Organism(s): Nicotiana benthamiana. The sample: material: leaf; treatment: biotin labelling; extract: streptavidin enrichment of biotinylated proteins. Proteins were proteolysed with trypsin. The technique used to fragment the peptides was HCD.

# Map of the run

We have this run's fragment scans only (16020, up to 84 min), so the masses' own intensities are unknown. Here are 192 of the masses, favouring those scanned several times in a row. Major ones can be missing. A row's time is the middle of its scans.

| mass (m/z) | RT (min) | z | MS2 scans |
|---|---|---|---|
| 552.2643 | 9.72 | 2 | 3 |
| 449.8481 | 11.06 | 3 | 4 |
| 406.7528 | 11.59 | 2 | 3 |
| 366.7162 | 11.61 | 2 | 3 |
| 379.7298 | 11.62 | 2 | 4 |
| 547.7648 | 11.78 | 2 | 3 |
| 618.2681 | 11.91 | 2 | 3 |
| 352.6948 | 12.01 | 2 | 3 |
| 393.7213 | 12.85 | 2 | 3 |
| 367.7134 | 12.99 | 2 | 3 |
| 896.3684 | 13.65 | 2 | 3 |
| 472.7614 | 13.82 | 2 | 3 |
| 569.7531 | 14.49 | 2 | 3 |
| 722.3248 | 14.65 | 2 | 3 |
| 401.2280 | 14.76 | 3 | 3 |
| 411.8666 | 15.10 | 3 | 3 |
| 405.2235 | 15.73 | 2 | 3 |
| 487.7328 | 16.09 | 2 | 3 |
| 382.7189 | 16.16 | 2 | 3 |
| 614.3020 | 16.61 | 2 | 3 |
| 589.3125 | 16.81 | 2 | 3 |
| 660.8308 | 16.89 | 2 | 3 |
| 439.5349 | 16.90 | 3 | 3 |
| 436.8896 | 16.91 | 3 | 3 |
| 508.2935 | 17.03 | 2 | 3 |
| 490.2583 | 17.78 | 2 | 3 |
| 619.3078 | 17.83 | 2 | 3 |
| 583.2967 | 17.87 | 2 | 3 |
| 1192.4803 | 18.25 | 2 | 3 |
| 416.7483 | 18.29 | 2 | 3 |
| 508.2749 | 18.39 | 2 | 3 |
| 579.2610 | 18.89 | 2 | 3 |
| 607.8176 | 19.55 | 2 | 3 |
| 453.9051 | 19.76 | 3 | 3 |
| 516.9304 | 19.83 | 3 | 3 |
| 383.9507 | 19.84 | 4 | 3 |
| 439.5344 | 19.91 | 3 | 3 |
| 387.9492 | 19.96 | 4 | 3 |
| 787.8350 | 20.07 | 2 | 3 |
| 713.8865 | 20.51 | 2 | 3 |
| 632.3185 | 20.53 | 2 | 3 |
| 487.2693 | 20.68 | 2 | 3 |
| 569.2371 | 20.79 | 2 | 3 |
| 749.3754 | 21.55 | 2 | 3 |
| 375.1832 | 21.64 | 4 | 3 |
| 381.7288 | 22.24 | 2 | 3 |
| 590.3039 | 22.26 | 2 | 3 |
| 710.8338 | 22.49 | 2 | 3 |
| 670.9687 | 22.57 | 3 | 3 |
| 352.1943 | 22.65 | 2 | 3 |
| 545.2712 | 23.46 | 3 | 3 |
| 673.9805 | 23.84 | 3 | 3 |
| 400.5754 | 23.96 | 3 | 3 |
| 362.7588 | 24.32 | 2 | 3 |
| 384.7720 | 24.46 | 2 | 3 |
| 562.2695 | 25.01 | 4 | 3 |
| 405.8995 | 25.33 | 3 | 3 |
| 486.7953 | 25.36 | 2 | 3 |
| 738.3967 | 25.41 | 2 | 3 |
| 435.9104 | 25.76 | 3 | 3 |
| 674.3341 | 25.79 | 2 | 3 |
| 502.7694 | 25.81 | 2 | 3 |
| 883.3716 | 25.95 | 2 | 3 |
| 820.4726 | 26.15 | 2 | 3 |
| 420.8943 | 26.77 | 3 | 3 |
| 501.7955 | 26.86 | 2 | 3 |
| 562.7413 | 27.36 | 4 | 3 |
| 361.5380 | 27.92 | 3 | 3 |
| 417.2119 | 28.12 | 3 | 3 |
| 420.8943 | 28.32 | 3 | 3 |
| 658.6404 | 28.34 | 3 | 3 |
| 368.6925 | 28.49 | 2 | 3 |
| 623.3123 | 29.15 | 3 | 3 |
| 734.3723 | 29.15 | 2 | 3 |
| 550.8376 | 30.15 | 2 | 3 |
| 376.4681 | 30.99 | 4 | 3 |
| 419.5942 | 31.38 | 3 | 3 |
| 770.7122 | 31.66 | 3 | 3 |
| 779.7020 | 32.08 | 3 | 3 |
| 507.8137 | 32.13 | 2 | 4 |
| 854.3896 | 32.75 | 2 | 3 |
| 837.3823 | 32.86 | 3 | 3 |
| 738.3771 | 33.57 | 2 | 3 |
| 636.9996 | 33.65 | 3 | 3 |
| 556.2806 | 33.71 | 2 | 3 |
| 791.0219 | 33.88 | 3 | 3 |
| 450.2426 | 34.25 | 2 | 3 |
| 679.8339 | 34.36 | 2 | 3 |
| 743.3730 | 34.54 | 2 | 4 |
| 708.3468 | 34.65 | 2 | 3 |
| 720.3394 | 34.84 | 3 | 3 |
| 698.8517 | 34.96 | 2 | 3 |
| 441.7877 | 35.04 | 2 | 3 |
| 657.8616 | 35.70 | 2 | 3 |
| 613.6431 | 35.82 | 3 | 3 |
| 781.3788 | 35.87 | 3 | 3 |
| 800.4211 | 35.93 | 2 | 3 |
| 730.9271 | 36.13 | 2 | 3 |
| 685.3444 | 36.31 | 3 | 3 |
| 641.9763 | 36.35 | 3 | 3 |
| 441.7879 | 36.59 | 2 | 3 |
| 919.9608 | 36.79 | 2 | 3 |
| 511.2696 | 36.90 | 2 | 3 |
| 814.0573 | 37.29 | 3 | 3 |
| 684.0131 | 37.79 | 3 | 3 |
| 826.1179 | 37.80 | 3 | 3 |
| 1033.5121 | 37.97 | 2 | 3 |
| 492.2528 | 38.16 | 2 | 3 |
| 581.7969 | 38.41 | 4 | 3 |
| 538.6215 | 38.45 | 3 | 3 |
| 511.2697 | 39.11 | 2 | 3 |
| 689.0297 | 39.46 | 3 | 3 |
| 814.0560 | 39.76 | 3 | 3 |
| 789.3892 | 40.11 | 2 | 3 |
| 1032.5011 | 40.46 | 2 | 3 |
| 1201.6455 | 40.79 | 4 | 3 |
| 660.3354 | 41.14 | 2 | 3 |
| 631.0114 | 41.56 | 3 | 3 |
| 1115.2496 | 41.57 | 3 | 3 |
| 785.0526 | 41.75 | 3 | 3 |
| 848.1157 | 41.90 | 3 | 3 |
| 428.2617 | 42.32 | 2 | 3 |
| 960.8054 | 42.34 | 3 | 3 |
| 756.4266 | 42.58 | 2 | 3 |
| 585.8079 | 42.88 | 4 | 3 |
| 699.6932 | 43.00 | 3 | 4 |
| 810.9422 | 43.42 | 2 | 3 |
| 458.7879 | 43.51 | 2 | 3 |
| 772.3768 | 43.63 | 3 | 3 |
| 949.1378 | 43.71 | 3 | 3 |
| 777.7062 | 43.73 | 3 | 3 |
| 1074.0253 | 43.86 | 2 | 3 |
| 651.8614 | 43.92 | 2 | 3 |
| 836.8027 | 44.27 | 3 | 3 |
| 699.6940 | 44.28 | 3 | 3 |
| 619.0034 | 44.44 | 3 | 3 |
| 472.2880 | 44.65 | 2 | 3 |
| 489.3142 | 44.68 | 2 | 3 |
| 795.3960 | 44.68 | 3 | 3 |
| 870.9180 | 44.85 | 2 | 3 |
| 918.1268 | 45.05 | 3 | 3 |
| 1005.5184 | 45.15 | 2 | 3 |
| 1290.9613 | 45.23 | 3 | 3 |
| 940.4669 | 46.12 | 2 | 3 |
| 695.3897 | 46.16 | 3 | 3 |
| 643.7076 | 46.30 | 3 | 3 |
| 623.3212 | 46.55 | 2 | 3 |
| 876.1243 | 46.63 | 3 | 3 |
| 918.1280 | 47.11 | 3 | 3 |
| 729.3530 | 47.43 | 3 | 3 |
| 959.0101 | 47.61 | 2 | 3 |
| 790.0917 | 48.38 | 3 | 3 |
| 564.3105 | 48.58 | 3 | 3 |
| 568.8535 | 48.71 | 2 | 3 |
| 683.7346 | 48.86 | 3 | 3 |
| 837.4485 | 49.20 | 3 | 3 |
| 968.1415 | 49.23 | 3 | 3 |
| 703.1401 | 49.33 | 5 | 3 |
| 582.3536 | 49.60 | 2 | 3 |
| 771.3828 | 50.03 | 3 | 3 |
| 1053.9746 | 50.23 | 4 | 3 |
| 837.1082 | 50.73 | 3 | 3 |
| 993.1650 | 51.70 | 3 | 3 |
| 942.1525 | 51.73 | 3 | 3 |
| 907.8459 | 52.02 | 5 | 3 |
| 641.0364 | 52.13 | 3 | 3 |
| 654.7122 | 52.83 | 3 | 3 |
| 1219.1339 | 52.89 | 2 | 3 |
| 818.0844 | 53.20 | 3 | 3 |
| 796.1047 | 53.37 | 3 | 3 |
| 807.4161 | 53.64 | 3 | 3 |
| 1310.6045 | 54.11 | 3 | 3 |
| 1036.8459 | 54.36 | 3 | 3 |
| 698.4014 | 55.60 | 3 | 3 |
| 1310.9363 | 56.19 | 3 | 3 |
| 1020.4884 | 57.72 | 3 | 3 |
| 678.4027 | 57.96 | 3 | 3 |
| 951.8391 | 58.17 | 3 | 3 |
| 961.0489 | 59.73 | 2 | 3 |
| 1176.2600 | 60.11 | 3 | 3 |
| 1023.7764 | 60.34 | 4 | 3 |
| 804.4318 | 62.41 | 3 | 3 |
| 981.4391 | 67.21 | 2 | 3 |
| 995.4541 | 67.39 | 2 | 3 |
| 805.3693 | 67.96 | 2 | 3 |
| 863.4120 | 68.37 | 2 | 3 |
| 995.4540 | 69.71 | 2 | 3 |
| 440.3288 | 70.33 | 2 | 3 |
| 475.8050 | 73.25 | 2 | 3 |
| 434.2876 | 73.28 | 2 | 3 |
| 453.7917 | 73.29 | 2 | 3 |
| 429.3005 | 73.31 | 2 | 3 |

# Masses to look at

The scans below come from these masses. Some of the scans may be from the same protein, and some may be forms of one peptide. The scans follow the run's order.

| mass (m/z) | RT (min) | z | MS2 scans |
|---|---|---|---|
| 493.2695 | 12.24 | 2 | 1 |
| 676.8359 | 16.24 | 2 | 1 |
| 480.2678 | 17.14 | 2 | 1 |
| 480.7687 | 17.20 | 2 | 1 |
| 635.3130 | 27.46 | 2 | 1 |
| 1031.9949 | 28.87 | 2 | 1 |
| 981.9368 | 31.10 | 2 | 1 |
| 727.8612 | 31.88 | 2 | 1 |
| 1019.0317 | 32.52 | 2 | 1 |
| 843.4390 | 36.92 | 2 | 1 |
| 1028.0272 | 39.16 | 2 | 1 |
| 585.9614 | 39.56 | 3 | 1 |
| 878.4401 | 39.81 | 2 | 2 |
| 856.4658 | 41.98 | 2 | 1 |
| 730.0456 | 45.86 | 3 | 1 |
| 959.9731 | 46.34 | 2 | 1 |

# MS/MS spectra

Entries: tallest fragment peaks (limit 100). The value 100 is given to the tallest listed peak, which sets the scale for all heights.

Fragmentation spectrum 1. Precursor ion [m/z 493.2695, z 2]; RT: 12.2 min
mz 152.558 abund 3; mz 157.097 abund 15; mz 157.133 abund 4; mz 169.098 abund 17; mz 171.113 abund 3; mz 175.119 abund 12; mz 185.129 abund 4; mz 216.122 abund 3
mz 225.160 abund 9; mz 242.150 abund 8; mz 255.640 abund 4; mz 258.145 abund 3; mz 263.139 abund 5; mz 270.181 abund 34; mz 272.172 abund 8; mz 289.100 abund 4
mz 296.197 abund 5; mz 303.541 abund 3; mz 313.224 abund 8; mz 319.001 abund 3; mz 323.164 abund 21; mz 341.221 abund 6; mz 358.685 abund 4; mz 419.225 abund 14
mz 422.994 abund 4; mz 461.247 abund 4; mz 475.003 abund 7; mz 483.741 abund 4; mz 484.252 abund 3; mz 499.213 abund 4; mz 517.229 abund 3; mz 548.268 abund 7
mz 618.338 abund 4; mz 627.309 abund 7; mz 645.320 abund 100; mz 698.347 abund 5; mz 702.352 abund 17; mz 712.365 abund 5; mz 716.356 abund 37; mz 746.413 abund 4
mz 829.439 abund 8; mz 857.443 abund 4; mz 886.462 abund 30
Candidate: VGLAPEGSQK, secure, 99%
Source protein: Methyltransferase (LOC104221372, A0A1U7VS68, Nicotiana sylvestris)
Peak annotations: 645.320 y6, 716.356 y7, 270.181 b3, 886.462 y9, 323.164 y6++, 169.098 AP internal, 157.097 b2, 419.225 y4, 313.224 a4, 829.439 y8, 242.150 GLA internal, 548.268 y5, 627.309 y6-H2O, 341.221 b4, 698.347 y7-H2O, 157.133 LA-CO internal, 185.129 LA internal, 358.685 y7++, 499.213 PEGSQ internal, 171.113 GL internal, 258.145 y2-NH3

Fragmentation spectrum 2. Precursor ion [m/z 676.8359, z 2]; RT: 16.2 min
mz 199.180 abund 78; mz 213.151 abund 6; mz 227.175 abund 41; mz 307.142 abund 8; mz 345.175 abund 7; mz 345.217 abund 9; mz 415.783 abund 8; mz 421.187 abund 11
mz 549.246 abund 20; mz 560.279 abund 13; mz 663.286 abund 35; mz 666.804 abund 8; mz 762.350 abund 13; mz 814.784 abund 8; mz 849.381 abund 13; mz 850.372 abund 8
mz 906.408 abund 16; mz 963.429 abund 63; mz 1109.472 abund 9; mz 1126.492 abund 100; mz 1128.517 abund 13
Candidate: IIYGGSVNGANC(cam)K, secure, 99%
Source protein: a variant or close relative of Triosephosphate isomerase, cytosolic (LOC104240174, A0A1U7XMH5, Nicotiana sylvestris)
Peak annotations: 1126.492 y11, 199.180 a2, 963.429 y10, 227.175 b2, 663.286 y6, 549.246 y5, 906.408 y9, 762.350 y7, 849.381 y8, 421.187 y3, 1109.472 y11-NH3, 307.142 y2

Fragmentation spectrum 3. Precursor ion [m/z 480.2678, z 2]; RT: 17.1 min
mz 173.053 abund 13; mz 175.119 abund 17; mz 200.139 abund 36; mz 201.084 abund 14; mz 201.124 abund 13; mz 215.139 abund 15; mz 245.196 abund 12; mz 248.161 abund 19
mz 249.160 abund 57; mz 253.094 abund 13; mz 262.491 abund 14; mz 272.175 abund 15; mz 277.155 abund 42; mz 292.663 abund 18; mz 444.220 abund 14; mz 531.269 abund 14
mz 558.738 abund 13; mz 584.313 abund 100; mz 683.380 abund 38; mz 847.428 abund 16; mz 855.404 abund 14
Candidate: IYVPTNPR, favoured, 65%; else something else, outside chance, 35%
Source protein: Uncharacterized protein LOC104249712 isoform X1 (LOC104249712, A0A1U7Z0Q1, Nicotiana sylvestris), if the peptide is right
Peak annotations: 584.313 y5, 249.160 a2, 277.155 b2, 683.380 y6, 292.663 y5++, 175.119 y1, 272.175 y2

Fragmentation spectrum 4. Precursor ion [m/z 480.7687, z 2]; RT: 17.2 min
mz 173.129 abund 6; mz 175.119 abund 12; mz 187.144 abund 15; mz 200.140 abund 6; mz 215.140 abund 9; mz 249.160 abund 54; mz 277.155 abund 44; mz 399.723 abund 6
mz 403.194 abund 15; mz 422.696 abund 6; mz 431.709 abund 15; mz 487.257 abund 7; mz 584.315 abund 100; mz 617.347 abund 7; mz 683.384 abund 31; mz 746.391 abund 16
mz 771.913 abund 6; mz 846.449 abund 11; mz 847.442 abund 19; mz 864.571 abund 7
Candidate: IYVPTNPR as its M+1 isotope, probable, 95%
Source protein: Uncharacterized protein LOC104249712 isoform X1 (LOC104249712, A0A1U7Z0Q1, Nicotiana sylvestris)
Peak annotations: 584.315 y5, 249.160 a2, 277.155 b2, 683.384 y6, 175.119 y1, 846.449 y7, 487.257 y4

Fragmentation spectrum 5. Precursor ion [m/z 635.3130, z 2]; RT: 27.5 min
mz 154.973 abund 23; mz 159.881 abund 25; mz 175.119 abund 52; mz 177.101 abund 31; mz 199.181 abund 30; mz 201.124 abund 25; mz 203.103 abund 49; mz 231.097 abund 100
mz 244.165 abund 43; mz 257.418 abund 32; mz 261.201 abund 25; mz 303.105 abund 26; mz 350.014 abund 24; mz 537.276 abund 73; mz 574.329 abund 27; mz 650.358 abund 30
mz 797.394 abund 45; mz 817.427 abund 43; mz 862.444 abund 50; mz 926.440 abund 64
Candidate: TEIEM(ox)LSQFR, secure, 99%
Source protein: Receptor-like protein kinase HERK 1 (LOC104230797, A0A1U7WTR6, Nicotiana sylvestris)
Peak annotations: 231.097 b2, 537.276 y4, 926.440 y7, 175.119 y1, 862.444 y7-CH4SO, 203.103 a2, 797.394 y6, 650.358 y5, 201.124 LS internal

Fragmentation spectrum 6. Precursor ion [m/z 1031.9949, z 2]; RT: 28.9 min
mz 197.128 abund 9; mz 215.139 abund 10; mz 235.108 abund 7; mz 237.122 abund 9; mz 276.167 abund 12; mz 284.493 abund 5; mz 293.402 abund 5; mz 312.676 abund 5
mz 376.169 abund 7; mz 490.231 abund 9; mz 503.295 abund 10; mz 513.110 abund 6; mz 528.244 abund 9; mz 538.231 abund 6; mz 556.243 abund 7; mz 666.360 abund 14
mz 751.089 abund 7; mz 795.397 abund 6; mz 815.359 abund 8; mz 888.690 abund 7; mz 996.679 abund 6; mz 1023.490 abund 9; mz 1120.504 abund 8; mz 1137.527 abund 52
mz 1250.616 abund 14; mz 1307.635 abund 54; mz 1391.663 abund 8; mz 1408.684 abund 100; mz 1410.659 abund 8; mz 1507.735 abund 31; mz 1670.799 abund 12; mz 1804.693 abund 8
Candidate: FSGTYVTGINNNEYQVTR, secure, 99%
Source protein: Methyltransferase (LOC104221372, A0A1U7VS68, Nicotiana sylvestris)
Peak annotations: 1408.684 y12, 1307.635 y11, 1137.527 y9, 1507.735 y13, 666.360 y5, 1250.616 y10, 1670.799 y14, 276.167 y2, 503.295 y4, 1023.490 y8, 528.244 a5, 1391.663 y12-NH3, 1120.504 y9-NH3, 235.108 b2, 556.243 b5, 538.231 b5-H2O, 795.397 y6

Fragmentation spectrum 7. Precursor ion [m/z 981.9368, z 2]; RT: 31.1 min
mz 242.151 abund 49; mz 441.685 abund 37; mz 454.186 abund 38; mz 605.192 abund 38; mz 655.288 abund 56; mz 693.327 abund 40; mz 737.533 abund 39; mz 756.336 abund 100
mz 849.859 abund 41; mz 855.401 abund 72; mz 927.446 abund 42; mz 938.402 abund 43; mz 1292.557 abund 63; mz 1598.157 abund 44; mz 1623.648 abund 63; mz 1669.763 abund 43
Candidate: IAGVDNTC(cam)NYVTADFM(ox)R, probable, 90%
Source protein: Methyltransferase (LOC104221372, A0A1U7VS68, Nicotiana sylvestris)
Peak annotations: 756.336 y6, 855.401 y7, 655.288 y5, 242.151 b3

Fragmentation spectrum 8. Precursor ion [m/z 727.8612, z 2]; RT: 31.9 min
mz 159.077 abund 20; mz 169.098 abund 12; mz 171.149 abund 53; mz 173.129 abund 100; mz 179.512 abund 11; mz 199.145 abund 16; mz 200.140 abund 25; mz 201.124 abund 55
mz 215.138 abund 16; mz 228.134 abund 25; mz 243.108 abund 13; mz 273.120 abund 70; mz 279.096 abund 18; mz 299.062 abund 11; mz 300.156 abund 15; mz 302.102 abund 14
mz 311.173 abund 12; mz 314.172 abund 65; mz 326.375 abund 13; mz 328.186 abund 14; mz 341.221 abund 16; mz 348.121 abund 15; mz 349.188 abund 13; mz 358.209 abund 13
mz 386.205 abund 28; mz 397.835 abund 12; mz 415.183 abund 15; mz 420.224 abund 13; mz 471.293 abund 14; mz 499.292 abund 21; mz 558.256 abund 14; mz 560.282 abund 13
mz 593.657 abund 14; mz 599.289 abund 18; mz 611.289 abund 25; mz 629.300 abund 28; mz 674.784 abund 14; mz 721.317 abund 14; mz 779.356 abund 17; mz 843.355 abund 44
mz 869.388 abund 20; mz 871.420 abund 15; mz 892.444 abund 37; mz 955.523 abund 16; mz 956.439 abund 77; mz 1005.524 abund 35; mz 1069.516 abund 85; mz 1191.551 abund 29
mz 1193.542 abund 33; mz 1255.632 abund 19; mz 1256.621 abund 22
Candidate: SANILLDESFM(ox)AK, secure, 99%
Source protein: Receptor-like protein kinase HERK 1 (LOC104230797, A0A1U7WTR6, Nicotiana sylvestris)
Peak annotations: 1069.516 y9, 956.439 y8, 273.120 b3, 201.124 y2-NH3, 843.355 y7, 892.444 y8-CH4SO, 1005.524 y9-CH4SO, 386.205 b4, 200.140 y2-H2O, 499.292 b5, 159.077 b2, 599.289 y5, 779.356 y7-CH4SO, 341.221 NIL internal, 471.293 a5, 358.209 a4

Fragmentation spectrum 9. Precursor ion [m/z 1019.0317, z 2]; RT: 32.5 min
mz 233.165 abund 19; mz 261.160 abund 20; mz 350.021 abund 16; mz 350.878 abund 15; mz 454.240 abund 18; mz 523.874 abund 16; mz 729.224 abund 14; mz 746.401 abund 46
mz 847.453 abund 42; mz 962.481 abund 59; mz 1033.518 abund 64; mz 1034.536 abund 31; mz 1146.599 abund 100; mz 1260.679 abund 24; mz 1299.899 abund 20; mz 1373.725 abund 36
Candidate: FLSTSQNILADTPSNSITK, probable, 90%
Source protein: Receptor-like protein kinase HERK 1 (LOC104230797, A0A1U7WTR6, Nicotiana sylvestris)
Peak annotations: 1146.599 y11, 1033.518 y10, 962.481 y9, 746.401 y7, 847.453 y8, 1373.725 y13, 261.160 b2, 233.165 a2

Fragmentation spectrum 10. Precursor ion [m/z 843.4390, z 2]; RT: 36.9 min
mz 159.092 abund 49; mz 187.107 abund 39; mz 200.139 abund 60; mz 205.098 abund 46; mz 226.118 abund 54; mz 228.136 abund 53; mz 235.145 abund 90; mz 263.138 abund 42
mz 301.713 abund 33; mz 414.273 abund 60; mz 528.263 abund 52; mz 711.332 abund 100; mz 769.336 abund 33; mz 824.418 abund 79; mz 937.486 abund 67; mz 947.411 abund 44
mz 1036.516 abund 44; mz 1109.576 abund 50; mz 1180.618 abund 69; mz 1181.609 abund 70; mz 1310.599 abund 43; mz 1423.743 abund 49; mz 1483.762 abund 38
Candidate: YVSGVATAILGSGEFSK, probable, 90%
Source protein: Uncharacterized protein LOC104233510 (LOC104233510, A0A1U7XE32, Nicotiana sylvestris)
Peak annotations: 711.332 y7, 235.145 a2, 824.418 y8, 1180.618 y12, 937.486 y9, 228.136 GVA internal, 1109.576 y11, 1423.743 y15, 263.138 b2, 187.107 VS internal

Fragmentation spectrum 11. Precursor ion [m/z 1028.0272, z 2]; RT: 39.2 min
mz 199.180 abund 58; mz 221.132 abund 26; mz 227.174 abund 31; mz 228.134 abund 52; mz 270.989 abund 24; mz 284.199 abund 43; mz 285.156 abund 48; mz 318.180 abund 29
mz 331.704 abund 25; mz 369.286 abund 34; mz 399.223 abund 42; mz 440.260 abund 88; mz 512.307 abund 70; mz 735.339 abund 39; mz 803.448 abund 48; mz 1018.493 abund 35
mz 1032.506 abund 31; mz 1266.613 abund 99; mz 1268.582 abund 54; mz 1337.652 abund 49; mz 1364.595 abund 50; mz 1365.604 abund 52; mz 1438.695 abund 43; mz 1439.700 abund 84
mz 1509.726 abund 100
Candidate: VQGFLATASFNDYVTPPAR as its M+1 isotope, secure, 99%
Source protein: Receptor-like protein kinase HERK 1 (LOC104230797, A0A1U7WTR6, Nicotiana sylvestris)
Peak annotations: 1509.726 y14, 1266.613 y11, 440.260 y4, 1439.700 y13 M+1, 228.134 b2, 1337.652 y12, 285.156 b3, 803.448 y7, 1438.695 y13, 1032.506 y9, 318.180 GFL internal

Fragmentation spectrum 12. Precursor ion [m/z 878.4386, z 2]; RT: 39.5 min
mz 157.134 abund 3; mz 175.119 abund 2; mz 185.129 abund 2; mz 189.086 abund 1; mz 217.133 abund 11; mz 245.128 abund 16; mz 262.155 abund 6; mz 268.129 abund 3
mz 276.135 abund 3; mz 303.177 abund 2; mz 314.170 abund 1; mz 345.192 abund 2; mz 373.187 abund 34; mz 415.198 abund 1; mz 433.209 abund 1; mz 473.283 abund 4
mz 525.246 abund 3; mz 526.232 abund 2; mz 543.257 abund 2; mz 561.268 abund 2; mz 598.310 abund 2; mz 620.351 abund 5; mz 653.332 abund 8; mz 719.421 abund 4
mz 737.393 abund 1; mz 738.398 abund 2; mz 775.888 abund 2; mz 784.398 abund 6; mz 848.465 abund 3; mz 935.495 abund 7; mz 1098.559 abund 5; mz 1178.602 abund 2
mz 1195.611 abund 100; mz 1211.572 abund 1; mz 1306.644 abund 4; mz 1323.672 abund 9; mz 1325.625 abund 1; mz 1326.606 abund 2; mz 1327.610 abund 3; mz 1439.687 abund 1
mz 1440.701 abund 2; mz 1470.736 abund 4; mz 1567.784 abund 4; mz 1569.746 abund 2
Candidate: STPFQPYSEVFGLQR, secure, 99%
Source protein: Chlorophyll a-b binding protein, chloroplastic (LOC104249763, A0A1U7Z0W2, Nicotiana sylvestris)
Peak annotations: 1195.611 y10, 373.187 PFQ internal, 245.128 PF internal, 217.133 PF-CO internal, 1323.672 y11, 653.332 y11-H2O++, 935.495 y8, 784.398 y13++, 620.351 y5, 1098.559 y9, 1306.644 y11-NH3, 719.421 y6, 1470.736 y12, 473.283 y4, 1567.784 y13, 276.135 FQ internal, 848.465 y7, 268.129 b3-H2O, 775.888 y13-NH3++, 175.119 y1, 543.257 b5-H2O, 598.310 y10++, 303.177 y2, 561.268 b5, 415.198 b4-H2O, 433.209 b4, 189.086 b2

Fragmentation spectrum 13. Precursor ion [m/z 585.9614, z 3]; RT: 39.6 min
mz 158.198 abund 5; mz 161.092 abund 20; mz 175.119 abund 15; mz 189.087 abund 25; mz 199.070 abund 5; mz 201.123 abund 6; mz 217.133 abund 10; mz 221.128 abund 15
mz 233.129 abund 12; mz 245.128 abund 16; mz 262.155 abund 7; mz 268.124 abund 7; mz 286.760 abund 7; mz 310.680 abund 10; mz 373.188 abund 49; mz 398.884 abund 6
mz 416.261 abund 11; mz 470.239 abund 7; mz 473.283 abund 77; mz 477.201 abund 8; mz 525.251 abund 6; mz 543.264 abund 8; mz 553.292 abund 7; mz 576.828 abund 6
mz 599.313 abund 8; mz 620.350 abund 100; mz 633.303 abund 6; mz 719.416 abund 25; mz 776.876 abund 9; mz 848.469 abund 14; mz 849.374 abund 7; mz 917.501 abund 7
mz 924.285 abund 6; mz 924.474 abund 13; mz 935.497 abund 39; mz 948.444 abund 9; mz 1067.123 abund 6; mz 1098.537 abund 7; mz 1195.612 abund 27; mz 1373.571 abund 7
Same neutral mass as scan 12, in a different charge state and at about the same time. Recurring here: scan 12's b2, y1, y4, y5, y6, y7, y8 and y10.
Candidate: STPFQPYSEVFGLQR, secure, 99%
Source protein: Chlorophyll a-b binding protein, chloroplastic (LOC104249763, A0A1U7Z0W2, Nicotiana sylvestris)
Peak annotations: 620.350 y5, 473.283 y4, 373.188 PFQ internal, 935.497 y8, 1195.612 y10, 719.416 y6, 189.087 b2, 161.092 a2, 245.128 PF internal, 175.119 y1, 848.469 y7, 416.261 y3, 310.680 y5++, 217.133 PF-CO internal, 477.201 PYSE internal, 470.239 PFQP internal, 633.303 PFQPY internal

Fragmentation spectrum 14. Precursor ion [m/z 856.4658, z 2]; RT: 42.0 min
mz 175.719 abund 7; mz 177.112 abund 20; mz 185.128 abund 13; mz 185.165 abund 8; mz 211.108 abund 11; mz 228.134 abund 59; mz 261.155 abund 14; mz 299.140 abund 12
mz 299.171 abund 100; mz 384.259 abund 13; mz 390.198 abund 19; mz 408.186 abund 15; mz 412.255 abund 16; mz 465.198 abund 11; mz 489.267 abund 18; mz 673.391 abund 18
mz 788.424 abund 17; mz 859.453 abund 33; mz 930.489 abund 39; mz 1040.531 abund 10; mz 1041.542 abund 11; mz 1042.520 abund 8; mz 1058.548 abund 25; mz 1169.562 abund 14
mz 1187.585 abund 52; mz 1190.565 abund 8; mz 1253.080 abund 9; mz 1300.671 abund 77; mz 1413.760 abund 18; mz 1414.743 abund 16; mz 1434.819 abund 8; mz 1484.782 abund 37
Candidate: VQAILEQAADALVEGGK, secure, 99%
Source protein: Methyltransferase (LOC104221372, A0A1U7VS68, Nicotiana sylvestris)
Peak annotations: 299.171 b3, 1300.671 y13, 228.134 b2, 1187.585 y12, 930.489 y10, 1484.782 y15, 859.453 y9, 1058.548 y11, 390.198 y4, 1413.760 y14, 673.391 y7, 489.267 y5, 412.255 b4, 261.155 y3, 185.128 AI internal, 384.259 a4, 1041.542 y11-H2O M+1, 211.108 b2-NH3, 1040.531 y11-H2O

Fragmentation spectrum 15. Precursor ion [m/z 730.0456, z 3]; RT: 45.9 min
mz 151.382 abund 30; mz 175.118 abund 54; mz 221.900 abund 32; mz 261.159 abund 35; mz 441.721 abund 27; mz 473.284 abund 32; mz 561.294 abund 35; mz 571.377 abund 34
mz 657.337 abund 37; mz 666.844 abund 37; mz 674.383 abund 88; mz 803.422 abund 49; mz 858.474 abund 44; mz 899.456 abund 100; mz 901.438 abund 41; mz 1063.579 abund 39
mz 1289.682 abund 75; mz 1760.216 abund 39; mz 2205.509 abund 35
Candidate: IRGTDNIEPEFLELVEASR, probable, 90%
Source protein: Sugar transport protein 13 (LOC104215490, A0A1U7VB64, Nicotiana sylvestris)
Peak annotations: 899.456 b8, 674.383 y6, 1289.682 y11, 175.118 y1, 803.422 y7, 1063.579 y9, 657.337 b6, 561.294 y5, 261.159 FL internal, 441.721 b8-NH3++

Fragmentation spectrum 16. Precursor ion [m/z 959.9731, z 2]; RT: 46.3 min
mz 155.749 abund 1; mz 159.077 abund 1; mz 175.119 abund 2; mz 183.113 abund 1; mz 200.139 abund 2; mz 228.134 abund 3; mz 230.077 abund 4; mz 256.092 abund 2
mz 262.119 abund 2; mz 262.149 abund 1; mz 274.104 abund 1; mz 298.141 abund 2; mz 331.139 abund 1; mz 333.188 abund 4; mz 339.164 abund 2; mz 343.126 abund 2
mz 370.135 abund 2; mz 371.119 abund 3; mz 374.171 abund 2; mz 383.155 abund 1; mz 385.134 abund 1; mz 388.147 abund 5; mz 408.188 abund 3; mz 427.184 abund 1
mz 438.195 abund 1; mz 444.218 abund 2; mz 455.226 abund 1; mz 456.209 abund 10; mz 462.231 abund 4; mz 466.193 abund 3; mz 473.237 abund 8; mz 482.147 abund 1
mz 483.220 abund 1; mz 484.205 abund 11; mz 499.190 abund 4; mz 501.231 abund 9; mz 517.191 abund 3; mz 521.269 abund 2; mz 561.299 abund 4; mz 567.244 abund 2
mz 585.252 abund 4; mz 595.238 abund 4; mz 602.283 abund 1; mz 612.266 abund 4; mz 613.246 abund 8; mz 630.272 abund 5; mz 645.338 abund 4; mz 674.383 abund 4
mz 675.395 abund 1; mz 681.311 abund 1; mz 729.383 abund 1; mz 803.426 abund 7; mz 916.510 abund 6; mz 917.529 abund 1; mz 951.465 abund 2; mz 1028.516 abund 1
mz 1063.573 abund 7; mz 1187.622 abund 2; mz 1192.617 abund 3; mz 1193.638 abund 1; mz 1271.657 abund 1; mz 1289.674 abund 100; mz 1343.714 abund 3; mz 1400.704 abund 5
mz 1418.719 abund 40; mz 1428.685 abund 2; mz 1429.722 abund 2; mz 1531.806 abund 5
Against scan 15, this peptide measures about 269.18 Da lighter. Shared peaks include scan 15's y1, y5, y6, y7, y9 and y11. Moved by the same mass: that scan's b6 to 388.147 (b4 here), b8 to 630.272 (b6 here).
Candidate: GTDNIEPEFLELVEASR, secure, 99%
Source protein: Sugar transport protein 13 (LOC104215490, A0A1U7VB64, Nicotiana sylvestris)
Peak annotations: 1289.674 y11, 1418.719 y12, 484.205 b5-NH3, 501.231 b5, 473.237 a5, 613.246 b6-NH3, 1063.573 y9, 803.426 y7, 916.510 y8, 630.272 b6, 1400.704 y12-H2O, 388.147 b4, 1531.806 y13, 561.299 y5, 462.231 y4, 612.266 b6-H2O, 674.383 y6, 230.077 DN internal, 645.338 y11++, 333.188 y3, 371.119 b4-NH3, 1192.617 y10, 228.134 NI internal, 175.119 y1, 256.092 b3-H2O, 444.218 y4-H2O, 200.139 NI-CO internal, 374.171 PEF internal, 370.135 b4-H2O, 951.465 p-NH3++, 483.220 b5-H2O, 274.104 b3, 159.077 b2, 262.149 y2, 729.383 PEFLEL internal, 1271.657 y11-H2O

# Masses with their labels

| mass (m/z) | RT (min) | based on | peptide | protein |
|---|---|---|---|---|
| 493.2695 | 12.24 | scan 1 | VGLAPEGSQK | Methyltransferase (A0A1U7VS68) |
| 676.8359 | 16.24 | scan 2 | IIYGGSVNGANC(cam)K | a variant or close relative of Triosephosphate isomerase, cytosolic (A0A1U7XMH5) |
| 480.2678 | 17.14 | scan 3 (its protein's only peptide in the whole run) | IYVPTNPR (uncertain) | Uncharacterized protein LOC104249712 isoform X1 (A0A1U7Z0Q1), if the peptide is right (rests on one peptide) |
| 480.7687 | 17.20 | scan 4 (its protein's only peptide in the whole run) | IYVPTNPR as its M+1 isotope | Uncharacterized protein LOC104249712 isoform X1 (A0A1U7Z0Q1) (rests on one peptide) |
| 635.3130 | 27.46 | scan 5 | TEIEM(ox)LSQFR | Receptor-like protein kinase HERK 1 (A0A1U7WTR6) |
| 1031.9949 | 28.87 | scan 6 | FSGTYVTGINNNEYQVTR | Methyltransferase (A0A1U7VS68) |
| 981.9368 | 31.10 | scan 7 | IAGVDNTC(cam)NYVTADFM(ox)R | Methyltransferase (A0A1U7VS68) |
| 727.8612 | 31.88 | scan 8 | SANILLDESFM(ox)AK | Receptor-like protein kinase HERK 1 (A0A1U7WTR6) |
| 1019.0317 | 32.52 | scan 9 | FLSTSQNILADTPSNSITK | Receptor-like protein kinase HERK 1 (A0A1U7WTR6) |
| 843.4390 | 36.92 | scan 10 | YVSGVATAILGSGEFSK | Uncharacterized protein LOC104233510 (A0A1U7XE32) |
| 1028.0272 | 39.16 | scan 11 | VQGFLATASFNDYVTPPAR as its M+1 isotope | Receptor-like protein kinase HERK 1 (A0A1U7WTR6) |
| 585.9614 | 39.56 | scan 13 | STPFQPYSEVFGLQR | Chlorophyll a-b binding protein, chloroplastic (A0A1U7Z0W2) |
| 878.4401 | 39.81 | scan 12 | STPFQPYSEVFGLQR | Chlorophyll a-b binding protein, chloroplastic (A0A1U7Z0W2) |
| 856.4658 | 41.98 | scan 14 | VQAILEQAADALVEGGK | Methyltransferase (A0A1U7VS68) |
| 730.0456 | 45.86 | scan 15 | IRGTDNIEPEFLELVEASR | Sugar transport protein 13 (A0A1U7VB64) |
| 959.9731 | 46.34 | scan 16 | GTDNIEPEFLELVEASR | Sugar transport protein 13 (A0A1U7VB64) |

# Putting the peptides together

- Scans 1, 6, 7 and 14: 4 peptides of Methyltransferase (LOC104221372, A0A1U7VS68, Nicotiana sylvestris). These scans cover residues 121-138, 145-161 and 300-326 of its 344 residues.
- Scans 5, 8, 9 and 11: 4 peptides of Receptor-like protein kinase HERK 1 (LOC104230797, A0A1U7WTR6, Nicotiana sylvestris). These scans cover residues 60-78, 342-360, 540-549 and 624-636 of its 838 residues.
- Scans 15 and 16: 2 peptides of Sugar transport protein 13 (LOC104215490, A0A1U7VB64, Nicotiana sylvestris). These scans cover residues 246-264 of its 523 residues.